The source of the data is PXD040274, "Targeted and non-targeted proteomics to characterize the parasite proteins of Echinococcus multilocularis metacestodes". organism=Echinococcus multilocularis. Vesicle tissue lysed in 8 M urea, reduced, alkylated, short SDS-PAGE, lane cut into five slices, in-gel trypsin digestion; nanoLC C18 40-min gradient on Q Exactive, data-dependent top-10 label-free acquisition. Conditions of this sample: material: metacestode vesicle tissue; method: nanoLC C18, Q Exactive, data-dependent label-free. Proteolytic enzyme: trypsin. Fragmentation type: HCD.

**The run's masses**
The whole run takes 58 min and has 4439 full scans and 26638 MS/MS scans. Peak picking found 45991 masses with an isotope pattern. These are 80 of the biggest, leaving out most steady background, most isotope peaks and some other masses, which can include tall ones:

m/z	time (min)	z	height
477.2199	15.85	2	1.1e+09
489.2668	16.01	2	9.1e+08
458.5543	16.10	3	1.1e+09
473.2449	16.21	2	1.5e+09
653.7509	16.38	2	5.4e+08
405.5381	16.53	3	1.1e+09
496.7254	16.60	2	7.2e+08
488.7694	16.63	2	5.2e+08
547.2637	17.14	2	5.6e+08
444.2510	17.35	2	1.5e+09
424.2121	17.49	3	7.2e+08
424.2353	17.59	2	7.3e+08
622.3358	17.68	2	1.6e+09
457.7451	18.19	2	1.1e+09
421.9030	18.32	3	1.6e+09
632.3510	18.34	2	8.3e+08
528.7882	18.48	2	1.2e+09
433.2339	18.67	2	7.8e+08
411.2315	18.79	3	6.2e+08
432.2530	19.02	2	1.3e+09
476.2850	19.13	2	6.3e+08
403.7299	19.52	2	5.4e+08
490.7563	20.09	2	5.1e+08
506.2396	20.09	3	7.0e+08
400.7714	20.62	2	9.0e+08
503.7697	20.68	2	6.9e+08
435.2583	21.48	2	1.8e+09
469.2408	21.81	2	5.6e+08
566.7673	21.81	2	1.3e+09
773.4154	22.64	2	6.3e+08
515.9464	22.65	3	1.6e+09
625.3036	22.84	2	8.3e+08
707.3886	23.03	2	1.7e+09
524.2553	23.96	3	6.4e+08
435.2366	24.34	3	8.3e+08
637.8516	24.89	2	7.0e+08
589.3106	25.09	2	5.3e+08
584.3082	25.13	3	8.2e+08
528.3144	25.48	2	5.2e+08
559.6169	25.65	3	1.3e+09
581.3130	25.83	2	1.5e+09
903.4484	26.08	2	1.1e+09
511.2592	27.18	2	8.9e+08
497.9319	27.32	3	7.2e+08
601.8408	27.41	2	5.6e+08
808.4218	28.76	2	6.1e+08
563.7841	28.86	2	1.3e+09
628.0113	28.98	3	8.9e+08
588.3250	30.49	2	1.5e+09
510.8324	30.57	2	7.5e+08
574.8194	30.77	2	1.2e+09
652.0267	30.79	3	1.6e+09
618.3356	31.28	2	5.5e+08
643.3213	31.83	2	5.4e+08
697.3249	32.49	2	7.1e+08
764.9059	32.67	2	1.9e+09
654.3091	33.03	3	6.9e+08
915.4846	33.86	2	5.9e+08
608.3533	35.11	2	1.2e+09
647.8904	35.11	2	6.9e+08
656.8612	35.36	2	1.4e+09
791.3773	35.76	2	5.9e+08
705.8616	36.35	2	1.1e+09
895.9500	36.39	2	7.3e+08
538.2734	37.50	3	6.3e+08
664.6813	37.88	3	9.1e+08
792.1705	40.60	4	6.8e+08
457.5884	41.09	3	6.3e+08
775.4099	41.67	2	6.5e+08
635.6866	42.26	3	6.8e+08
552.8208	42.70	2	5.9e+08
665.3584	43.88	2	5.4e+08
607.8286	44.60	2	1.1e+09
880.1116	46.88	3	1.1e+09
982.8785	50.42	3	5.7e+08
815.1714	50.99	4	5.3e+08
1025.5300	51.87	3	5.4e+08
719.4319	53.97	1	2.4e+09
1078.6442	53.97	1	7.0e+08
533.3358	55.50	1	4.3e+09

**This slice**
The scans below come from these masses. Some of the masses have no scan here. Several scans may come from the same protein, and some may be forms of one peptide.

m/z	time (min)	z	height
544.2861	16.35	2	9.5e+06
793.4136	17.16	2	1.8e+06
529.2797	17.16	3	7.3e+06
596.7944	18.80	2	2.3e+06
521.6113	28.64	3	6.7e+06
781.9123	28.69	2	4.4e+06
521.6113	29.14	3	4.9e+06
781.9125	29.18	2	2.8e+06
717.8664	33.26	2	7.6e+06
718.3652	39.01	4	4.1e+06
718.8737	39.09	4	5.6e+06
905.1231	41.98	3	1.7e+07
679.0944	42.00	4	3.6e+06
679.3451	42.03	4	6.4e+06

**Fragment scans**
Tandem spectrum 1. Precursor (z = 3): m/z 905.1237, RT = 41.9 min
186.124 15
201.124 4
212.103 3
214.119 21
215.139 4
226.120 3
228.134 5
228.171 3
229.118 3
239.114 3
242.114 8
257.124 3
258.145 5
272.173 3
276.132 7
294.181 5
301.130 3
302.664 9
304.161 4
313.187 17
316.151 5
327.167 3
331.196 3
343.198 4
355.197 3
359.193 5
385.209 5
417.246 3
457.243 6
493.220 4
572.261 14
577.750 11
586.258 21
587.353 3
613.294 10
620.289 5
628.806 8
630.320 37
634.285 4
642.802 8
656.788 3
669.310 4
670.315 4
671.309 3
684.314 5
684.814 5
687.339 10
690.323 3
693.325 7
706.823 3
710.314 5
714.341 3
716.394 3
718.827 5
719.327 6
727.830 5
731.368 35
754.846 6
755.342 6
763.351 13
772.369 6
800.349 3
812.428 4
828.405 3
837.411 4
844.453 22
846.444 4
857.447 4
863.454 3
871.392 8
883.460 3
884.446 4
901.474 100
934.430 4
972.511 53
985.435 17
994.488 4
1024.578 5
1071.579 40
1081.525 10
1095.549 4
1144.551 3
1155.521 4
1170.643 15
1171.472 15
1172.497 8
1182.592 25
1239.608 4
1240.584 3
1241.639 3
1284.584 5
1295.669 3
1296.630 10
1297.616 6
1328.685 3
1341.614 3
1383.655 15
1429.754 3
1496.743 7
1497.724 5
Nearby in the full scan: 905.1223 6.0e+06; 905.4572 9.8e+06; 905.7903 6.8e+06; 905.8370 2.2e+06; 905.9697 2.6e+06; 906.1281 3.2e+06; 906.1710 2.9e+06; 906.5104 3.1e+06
What each peak is: y2 at 304.16; y5 at 630.32; y6 at 731.37; y7 at 844.45; y8 at 901.47; y9 at 972.51; y10 at 1071.58; y11 at 1170.64; y14 at 1429.75; b2 at 276.13; b5 at 669.31; b6 at 800.35; b7 at 871.39; b8 at 985.44; b8(2+) at 493.22; b9(2+) at 586.26; b10 at 1284.58; b10(2+) at 642.80; b11(2+) at 693.33; y5-NH3 at 613.29; y6-NH3 at 714.34; y8-H2O at 883.46; y8-NH3 at 884.45; b9-NH3(2+) at 577.75; b10-NH3(2+) at 634.29; b11-H2O(2+) at 684.31; b11-NH3(2+) at 684.81; b12-H2O(2+) at 727.83; b13-H2O(2+) at 763.35; int IT at 215.14; int VAG at 228.13; int QQ at 257.12; int SAV at 258.15; int NW at 301.13; int PTQ at 327.17; int AGIT at 343.20; int TSAV at 359.19
Putative IDs:
1. FQQQHMANWITSAVVAGITPTQER (confidence 0.99)

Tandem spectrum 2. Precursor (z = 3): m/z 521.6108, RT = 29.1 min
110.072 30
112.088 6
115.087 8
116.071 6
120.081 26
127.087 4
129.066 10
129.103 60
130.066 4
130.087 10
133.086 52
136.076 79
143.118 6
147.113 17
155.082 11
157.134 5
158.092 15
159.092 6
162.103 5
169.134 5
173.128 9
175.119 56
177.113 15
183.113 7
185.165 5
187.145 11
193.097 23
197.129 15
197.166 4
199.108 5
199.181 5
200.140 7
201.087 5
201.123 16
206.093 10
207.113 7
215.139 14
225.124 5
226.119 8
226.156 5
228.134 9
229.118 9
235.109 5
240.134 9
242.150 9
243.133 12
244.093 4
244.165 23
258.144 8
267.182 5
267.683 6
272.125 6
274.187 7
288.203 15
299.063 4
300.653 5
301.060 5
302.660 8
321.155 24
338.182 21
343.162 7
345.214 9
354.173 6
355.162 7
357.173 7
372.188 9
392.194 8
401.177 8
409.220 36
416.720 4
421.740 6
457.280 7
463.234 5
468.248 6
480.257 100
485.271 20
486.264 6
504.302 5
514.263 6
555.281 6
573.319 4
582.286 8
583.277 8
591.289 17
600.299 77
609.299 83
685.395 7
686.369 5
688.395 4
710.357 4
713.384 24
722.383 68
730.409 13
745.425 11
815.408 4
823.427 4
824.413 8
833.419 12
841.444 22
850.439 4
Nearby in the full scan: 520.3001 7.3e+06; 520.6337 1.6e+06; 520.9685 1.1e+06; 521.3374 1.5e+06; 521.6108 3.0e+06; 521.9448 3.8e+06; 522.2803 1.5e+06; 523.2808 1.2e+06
What each peak is: y1 at 175.12; y2 at 338.18; y3 at 409.22; y4 at 480.26; y5 at 609.30; y6 at 722.38; y7 at 850.44; b2 at 258.14; b3 at 372.19; b4 at 485.27; b5 at 600.30; b5(2+) at 300.65; b6 at 713.38; b7 at 841.44; y1-NH3 at 158.09; y2-NH3 at 321.16; y3-NH3 at 392.19; y4-NH3 at 463.23; y5-H2O at 591.29; y7-NH3 at 833.42; y7-H2O(2+) at 416.72; b2-H2O at 240.13; b3-H2O at 354.17; b3-NH3 at 355.16; b4-NH3 at 468.25; b5-H2O at 582.29; b5-NH3 at 583.28; b7-H2O at 823.43; b7-NH3 at 824.41; a4 at 457.28; int NI-CO at 200.14; int EA at 201.09; int ID-CO at 201.12; int AY-CO at 207.11; int LE-CO at 215.14; int LE-H2O at 225.12; int NI at 228.13; int ID at 229.12; int AY at 235.11; int LQ at 242.15; int LE at 243.13; int EN at 244.09; int EAA at 272.13; int NID at 343.16; Imm-R-NH3 at 112.09; Imm-Y at 136.08
Putative IDs:
1. KENIDLQLEAAYR (confidence 0.99)

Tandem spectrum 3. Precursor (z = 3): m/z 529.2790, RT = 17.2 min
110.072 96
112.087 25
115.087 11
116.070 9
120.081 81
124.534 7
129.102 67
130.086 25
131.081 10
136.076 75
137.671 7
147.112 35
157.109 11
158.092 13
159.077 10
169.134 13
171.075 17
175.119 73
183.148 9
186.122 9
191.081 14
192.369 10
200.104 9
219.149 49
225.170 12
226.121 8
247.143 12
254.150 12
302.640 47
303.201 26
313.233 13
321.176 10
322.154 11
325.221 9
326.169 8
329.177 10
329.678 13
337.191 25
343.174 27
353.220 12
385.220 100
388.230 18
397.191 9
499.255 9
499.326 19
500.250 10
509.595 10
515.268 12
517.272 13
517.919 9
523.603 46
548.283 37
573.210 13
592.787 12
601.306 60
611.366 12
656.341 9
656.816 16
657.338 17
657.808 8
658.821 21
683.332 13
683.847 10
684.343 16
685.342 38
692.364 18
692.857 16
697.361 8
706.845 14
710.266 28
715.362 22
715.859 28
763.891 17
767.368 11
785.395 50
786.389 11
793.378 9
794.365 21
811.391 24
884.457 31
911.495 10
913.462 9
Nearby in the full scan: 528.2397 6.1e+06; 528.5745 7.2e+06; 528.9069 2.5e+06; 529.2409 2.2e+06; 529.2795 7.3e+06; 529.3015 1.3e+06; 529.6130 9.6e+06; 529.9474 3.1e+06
What each peak is: y1 at 175.12; y3 at 388.23; y4 at 517.27; y5(2+) at 337.19; y9(2+) at 601.31; y10(2+) at 658.82; y11(2+) at 715.36; b3 at 385.22; b4 at 548.28; b5 at 685.34; b5(2+) at 343.17; y1-H2O at 157.11; y1-NH3 at 158.09; y4-NH3 at 500.25; y5-NH3 at 656.34; y6-NH3 at 785.40; y7-NH3 at 884.46; y11-NH3(2+) at 706.85; prec-NH3(3+) at 523.60; Imm-H at 110.07; Imm-R-NH3 at 112.09; Imm-Y at 136.08; y11(2+) isotope at 715.86
Putative IDs:
1. RLDYHVERENVR (confidence 0.99)

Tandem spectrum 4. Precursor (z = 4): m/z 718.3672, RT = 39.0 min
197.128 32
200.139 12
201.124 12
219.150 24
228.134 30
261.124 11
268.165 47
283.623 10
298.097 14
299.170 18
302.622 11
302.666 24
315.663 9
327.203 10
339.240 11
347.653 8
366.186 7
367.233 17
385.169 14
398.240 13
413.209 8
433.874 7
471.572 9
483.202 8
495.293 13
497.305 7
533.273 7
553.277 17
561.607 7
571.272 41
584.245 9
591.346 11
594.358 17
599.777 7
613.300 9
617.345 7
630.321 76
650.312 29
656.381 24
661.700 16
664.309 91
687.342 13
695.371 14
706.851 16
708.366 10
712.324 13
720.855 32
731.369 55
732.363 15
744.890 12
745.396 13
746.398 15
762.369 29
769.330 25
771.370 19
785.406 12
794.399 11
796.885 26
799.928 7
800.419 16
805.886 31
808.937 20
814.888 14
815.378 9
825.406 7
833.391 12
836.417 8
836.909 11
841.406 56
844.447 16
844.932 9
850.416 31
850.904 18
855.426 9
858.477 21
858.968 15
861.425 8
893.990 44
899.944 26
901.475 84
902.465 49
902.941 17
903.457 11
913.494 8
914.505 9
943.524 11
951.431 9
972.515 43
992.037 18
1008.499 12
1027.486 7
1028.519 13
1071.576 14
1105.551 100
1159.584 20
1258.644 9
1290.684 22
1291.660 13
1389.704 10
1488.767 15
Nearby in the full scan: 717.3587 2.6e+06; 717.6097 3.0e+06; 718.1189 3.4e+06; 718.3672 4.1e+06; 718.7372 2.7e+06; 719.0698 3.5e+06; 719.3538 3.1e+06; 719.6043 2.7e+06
What each peak is: y4 at 533.27; y5 at 630.32; y5(2+) at 315.66; y6 at 731.37; y6(2+) at 366.19; y7 at 844.45; y8 at 901.48; y9 at 972.52; y10 at 1071.58; b6 at 825.41; b6(2+) at 413.21; b8 at 1027.49; b9(2+) at 571.27; b10(2+) at 664.31; b11(2+) at 720.86; b12(2+) at 771.37; b13(2+) at 814.89; b14(2+) at 850.42; b15(2+) at 899.94; y5-NH3 at 613.30; y17-NH3(2+) at 913.49; b11-NH3(2+) at 712.32; b12-H2O(2+) at 762.37; b13-H2O(2+) at 805.89; b14-H2O(2+) at 841.41; int VAG at 228.13; int VVAG at 327.20
Putative IDs:
1. RFQQQHMANWITSAVVAGITPTQER selected as M+1 (confidence 0.99)

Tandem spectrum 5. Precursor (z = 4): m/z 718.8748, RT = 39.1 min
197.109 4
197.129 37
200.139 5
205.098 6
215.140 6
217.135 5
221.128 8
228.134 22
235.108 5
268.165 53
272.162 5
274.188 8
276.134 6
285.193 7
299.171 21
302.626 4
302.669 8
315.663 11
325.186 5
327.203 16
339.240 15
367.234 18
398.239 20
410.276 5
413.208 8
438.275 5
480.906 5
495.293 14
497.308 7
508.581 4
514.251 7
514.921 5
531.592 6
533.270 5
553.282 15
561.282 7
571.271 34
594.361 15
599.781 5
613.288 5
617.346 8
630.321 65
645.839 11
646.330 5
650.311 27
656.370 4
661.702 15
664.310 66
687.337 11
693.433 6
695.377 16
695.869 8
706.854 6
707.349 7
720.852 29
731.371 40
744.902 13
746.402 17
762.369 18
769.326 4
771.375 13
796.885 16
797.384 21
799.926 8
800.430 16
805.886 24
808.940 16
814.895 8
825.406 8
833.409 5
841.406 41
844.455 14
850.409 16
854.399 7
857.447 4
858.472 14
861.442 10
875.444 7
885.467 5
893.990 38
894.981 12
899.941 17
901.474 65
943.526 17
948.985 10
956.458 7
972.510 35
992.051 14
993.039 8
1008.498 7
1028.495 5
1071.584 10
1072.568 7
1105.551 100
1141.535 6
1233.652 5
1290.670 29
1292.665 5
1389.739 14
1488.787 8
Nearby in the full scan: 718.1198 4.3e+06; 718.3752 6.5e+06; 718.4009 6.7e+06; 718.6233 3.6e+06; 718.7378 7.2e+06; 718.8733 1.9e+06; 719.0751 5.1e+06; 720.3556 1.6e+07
What each peak is: y4 at 533.27; y5 at 630.32; y5(2+) at 315.66; y6 at 731.37; y7 at 844.46; y8 at 901.47; y9 at 972.51; y10 at 1071.58; b6 at 825.41; b6(2+) at 413.21; b7 at 956.46; b8(2+) at 514.25; b9 at 1141.54; b9(2+) at 571.27; b10(2+) at 664.31; b11(2+) at 720.85; b11(3+) at 480.91; b12(2+) at 771.38; b13(2+) at 814.90; b14(2+) at 850.41; b15(2+) at 899.94; y5-NH3 at 613.29; y18-NH3(2+) at 948.99; b12-H2O(2+) at 762.37; b13-H2O(2+) at 805.89; b14-H2O(2+) at 841.41; int VAG at 228.13; int GIT at 272.16; int VVAG at 327.20
Putative IDs:
1. RFQQQHMANWITSAVVAGITPTQER selected as M+3 (confidence 0.99)

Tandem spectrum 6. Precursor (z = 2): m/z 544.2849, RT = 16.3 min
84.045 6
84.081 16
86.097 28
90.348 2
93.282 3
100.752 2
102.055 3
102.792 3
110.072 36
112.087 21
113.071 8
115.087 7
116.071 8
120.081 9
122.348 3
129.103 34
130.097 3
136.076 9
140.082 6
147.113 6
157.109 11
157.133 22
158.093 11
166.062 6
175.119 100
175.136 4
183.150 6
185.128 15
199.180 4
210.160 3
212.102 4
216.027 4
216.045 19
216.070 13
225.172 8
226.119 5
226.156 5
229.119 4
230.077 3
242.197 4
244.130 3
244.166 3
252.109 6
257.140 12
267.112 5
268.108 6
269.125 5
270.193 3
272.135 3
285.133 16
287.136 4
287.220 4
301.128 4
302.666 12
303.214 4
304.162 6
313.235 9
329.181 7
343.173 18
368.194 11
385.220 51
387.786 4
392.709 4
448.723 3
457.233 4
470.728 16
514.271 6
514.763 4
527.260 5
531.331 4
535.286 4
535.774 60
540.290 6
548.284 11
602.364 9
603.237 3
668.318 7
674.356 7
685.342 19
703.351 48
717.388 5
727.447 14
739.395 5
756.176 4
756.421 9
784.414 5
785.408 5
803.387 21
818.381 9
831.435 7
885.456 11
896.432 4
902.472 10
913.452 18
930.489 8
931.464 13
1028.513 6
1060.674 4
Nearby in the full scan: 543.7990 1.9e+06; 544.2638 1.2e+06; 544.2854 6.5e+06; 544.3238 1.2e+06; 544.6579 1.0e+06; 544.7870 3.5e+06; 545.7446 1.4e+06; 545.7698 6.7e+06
Against scan 3, this peptide measures about 498.26 Da lighter. Recurring here: that scan's b3, b4, b5, b5(2+) and y1.
What each peak is: y1 at 175.12; y2 at 304.16; y4 at 540.29; y5 at 703.35; y6 at 818.38; y7 at 931.46; b2 at 270.19; b3 at 385.22; b4 at 548.28; b5 at 685.34; b5(2+) at 343.17; b6 at 784.41; b6(2+) at 392.71; b7 at 913.45; b7(2+) at 457.23; y1-H2O at 157.11; y1-NH3 at 158.09; y2-NH3 at 287.14; b3-NH3 at 368.19; b5-NH3 at 668.32; b7-NH3 at 896.43; a2 at 242.20; a6 at 756.42; a7 at 885.46; prec-H2O(2+) at 535.29; prec-NH3(2+) at 535.77; int LD at 229.12; int YH at 301.13; Imm-E-H2O at 84.05; Imm-L/I at 86.10; Imm-E at 102.06; Imm-H at 110.07; Imm-R-NH3 at 112.09; Imm-Y at 136.08
Putative IDs:
1. RLDYHVER (confidence 0.99)
Likely interfering peptide: ALANDAIDRK (2+), giving y1 at 147.11; b2 at 185.13; y2 at 303.21; y5 at 602.36; y6 at 717.39; y7 at 831.44; y8 at 902.47

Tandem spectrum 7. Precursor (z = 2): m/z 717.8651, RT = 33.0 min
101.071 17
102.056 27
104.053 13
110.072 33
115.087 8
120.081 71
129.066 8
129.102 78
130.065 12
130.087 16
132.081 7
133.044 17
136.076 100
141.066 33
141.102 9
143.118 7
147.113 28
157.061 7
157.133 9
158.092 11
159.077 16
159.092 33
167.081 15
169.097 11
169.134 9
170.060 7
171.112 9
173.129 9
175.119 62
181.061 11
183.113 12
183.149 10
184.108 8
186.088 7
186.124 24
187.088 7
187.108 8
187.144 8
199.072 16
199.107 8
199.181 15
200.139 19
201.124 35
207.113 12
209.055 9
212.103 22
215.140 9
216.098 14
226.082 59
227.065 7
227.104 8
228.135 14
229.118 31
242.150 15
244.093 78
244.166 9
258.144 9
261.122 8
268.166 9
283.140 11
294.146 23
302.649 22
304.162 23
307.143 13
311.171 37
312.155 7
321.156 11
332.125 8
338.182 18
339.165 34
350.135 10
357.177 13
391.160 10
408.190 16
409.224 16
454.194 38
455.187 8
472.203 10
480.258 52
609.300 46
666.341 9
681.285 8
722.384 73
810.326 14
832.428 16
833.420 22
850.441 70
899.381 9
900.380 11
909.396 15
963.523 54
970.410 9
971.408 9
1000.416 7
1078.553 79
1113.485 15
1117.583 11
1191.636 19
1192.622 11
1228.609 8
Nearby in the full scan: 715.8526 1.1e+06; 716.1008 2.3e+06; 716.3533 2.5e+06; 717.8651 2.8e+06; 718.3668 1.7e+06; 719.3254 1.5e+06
Compared with scan 2, the neutral mass is about 128.09 Da lighter. The peaks in common include scan 2's y1, y2, y3, y4, y5, y6 and y7. Shifted by that mass: that scan's b3 to 244.09 (b2 here), b4 to 357.18 (b3 here), b5 to 472.20 (b4 here).
What each peak is: y1 at 175.12; y2 at 338.18; y3 at 409.22; y4 at 480.26; y5 at 609.30; y6 at 722.38; y7 at 850.44; y8 at 963.52; y9 at 1078.55; y10 at 1191.64; b2 at 244.09; b3 at 357.18; b4 at 472.20; y1-NH3 at 158.09; y2-NH3 at 321.16; y7-H2O at 832.43; y7-NH3 at 833.42; b2-H2O at 226.08; b2-NH3 at 227.07; b3-H2O at 339.17; b4-H2O at 454.19; a1 at 102.06; a2 at 216.10; int NI-CO at 200.14; int ID-CO at 201.12; int NI at 228.14; int ID at 229.12; int LQ at 242.15; Imm-Q at 101.07; Imm-Y at 136.08
Putative IDs:
1. ENIDLQLEAAYR (confidence 0.99)

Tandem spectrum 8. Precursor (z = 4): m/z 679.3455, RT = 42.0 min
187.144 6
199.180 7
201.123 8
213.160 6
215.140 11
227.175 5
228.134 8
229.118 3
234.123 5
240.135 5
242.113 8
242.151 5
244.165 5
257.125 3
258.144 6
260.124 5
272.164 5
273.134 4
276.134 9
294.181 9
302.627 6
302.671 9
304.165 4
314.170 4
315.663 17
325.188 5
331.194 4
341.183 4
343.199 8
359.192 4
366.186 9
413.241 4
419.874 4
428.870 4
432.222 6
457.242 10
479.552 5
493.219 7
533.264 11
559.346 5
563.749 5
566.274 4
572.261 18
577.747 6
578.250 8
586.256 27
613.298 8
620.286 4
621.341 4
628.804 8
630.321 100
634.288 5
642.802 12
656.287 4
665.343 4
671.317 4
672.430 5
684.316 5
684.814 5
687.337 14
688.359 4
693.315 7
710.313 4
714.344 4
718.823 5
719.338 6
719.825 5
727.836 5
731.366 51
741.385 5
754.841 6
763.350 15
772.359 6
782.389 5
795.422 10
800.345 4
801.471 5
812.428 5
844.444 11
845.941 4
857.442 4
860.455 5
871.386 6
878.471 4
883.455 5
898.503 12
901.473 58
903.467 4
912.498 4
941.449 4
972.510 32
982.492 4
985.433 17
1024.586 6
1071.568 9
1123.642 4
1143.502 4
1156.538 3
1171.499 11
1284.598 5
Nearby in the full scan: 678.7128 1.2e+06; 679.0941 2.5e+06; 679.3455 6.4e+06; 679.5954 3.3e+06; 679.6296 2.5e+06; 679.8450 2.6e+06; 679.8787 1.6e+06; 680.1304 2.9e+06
What each peak is: y2 at 304.17; y3 at 432.22; y4 at 533.26; y5 at 630.32; y5(2+) at 315.66; y6 at 731.37; y6(2+) at 366.19; y7 at 844.44; y8 at 901.47; y9 at 972.51; y10 at 1071.57; y12(2+) at 621.34; b2 at 276.13; b6 at 800.35; b7 at 871.39; b8 at 985.43; b8(2+) at 493.22; b9 at 1171.50; b9(2+) at 586.26; b10 at 1284.60; b10(2+) at 642.80; b11(2+) at 693.32; b13(2+) at 772.36; y5-NH3 at 613.30; y6-NH3 at 714.34; y8-H2O at 883.46; b9-NH3(2+) at 577.75; b10-NH3(2+) at 634.29; b11-H2O(2+) at 684.32; b11-NH3(2+) at 684.81; b12-H2O(2+) at 727.84; b13-H2O(2+) at 763.35; int IT-CO at 187.14; int IT at 215.14; int VAG at 228.13; int SAV-H2O at 240.14; int TSA-H2O at 242.11; int AGI at 242.15; int QQ at 257.13; int SAV at 258.14; int TSA at 260.12; int AGIT at 343.20; int TSAV at 359.19; int ITPT at 413.24; b9-NH3(2+) isotope at 578.25
Putative IDs:
1. FQQQHMANWITSAVVAGITPTQER selected as M+1 (confidence 0.99)

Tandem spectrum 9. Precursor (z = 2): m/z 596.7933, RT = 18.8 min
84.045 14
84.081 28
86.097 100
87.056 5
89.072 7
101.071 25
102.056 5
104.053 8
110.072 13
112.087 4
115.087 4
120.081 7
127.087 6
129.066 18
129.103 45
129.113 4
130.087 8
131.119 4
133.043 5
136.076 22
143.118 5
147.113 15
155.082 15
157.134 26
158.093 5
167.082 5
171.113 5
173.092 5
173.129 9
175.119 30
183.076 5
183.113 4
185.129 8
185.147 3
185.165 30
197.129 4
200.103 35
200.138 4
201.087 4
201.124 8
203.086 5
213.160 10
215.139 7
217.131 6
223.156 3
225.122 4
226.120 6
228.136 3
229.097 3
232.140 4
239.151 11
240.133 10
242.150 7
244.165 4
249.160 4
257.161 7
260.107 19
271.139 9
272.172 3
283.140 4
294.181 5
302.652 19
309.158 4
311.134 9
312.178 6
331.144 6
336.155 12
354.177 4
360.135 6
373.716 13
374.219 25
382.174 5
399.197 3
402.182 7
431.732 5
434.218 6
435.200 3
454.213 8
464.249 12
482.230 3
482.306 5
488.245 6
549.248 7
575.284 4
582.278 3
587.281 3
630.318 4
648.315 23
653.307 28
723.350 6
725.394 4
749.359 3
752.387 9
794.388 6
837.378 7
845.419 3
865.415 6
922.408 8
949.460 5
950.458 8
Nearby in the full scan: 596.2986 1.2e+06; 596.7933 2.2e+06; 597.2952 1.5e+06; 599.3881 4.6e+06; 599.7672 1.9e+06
What each peak is: y3 at 336.16; y4 at 464.25; y6 at 723.35; y7 at 794.39; y8 at 865.42; b2 at 129.07; b3 at 200.10; b5 at 399.20; y5-NH3 at 575.28; b4-NH3 at 311.13; b5-NH3 at 382.17; a2 at 101.07; Imm-Q-NH3 at 84.05; Imm-K-NH3 at 84.08; Imm-M at 104.05; Imm-Y at 136.08
Putative IDs:
1. GAAQAAMQKPGY (confidence 0.99)

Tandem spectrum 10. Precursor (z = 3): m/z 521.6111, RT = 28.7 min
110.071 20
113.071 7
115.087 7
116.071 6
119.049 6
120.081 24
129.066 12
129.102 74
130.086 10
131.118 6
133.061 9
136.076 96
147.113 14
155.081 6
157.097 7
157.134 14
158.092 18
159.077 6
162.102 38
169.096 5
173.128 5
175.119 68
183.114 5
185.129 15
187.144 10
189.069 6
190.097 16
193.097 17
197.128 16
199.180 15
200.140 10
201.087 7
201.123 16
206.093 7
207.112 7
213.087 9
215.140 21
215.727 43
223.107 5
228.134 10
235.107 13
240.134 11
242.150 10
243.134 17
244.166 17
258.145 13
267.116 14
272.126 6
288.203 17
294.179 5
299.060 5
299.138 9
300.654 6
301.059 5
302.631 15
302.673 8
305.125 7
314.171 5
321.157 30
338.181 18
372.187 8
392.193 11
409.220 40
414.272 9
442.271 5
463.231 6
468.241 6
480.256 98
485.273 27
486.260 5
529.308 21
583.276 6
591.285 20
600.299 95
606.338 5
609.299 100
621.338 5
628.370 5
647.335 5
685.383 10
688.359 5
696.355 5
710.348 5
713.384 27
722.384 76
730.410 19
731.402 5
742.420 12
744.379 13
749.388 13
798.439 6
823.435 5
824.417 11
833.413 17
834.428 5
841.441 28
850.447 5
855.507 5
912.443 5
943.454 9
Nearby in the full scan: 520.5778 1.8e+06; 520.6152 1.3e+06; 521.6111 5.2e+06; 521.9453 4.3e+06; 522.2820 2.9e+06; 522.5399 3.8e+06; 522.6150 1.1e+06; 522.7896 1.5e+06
The same precursor as scan 2 and at about the same time. The peaks in common include that scan's b7, y1, y2, y3, y4, y5, y6 and y7.
What each peak is: y1 at 175.12; y2 at 338.18; y3 at 409.22; y4 at 480.26; y5 at 609.30; y6 at 722.38; y7 at 850.45; b2 at 258.15; b3 at 372.19; b4 at 485.27; b5 at 600.30; b5(2+) at 300.65; b6 at 713.38; b7 at 841.44; y1-NH3 at 158.09; y2-NH3 at 321.16; y3-NH3 at 392.19; y4-NH3 at 463.23; y5-H2O at 591.29; y7-NH3 at 833.41; b2-H2O at 240.13; b4-NH3 at 468.24; b5-NH3 at 583.28; b6-NH3 at 696.36; b7-H2O at 823.44; b7-NH3 at 824.42; int NI-CO at 200.14; int EA at 201.09; int AY-CO at 207.11; int LE-CO at 215.14; int NI at 228.13; int AY at 235.11; int LQ at 242.15; int LE at 243.13; int EAA at 272.13; int LEA at 314.17; Imm-Y at 136.08
Putative IDs:
1. KENIDLQLEAAYR (confidence 0.99)

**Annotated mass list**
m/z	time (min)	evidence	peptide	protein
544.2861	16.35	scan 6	RLDYHVER	ATP synthase subunit b (A0A068YNW8)
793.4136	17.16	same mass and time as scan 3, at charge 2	RLDYHVERENVR	ATP synthase subunit b (A0A068YNW8)
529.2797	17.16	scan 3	RLDYHVERENVR	ATP synthase subunit b (A0A068YNW8)
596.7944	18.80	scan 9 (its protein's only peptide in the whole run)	GAAQAAMQKPGY	Hypothetical transcript (A0A068XYM6) (rests on one peptide)
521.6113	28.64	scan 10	KENIDLQLEAAYR	ATP synthase subunit b (A0A068YNW8)
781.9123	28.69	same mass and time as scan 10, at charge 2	KENIDLQLEAAYR	ATP synthase subunit b (A0A068YNW8)
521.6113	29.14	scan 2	KENIDLQLEAAYR	ATP synthase subunit b (A0A068YNW8)
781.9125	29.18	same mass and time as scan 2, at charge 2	KENIDLQLEAAYR	ATP synthase subunit b (A0A068YNW8)
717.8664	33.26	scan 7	ENIDLQLEAAYR	ATP synthase subunit b (A0A068YNW8)
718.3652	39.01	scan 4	RFQQQHMANWITSAVVAGITPTQER selected as M+1	ATP synthase subunit b (A0A068YNW8)
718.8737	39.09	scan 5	RFQQQHMANWITSAVVAGITPTQER selected as M+3	ATP synthase subunit b (A0A068YNW8)
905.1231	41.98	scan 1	FQQQHMANWITSAVVAGITPTQER	ATP synthase subunit b (A0A068YNW8)
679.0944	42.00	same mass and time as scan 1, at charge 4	FQQQHMANWITSAVVAGITPTQER	ATP synthase subunit b (A0A068YNW8)
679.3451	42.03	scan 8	FQQQHMANWITSAVVAGITPTQER selected as M+1	ATP synthase subunit b (A0A068YNW8)

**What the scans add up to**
- Scans 1, 2, 3, 4, 5, 6, 7, 8 and 10: 6 peptides of ATP synthase subunit b (EmuJ_001151500, A0A068YNW8). These scans cover residues 222-234, 247-258 and 260-284 of its 307 residues.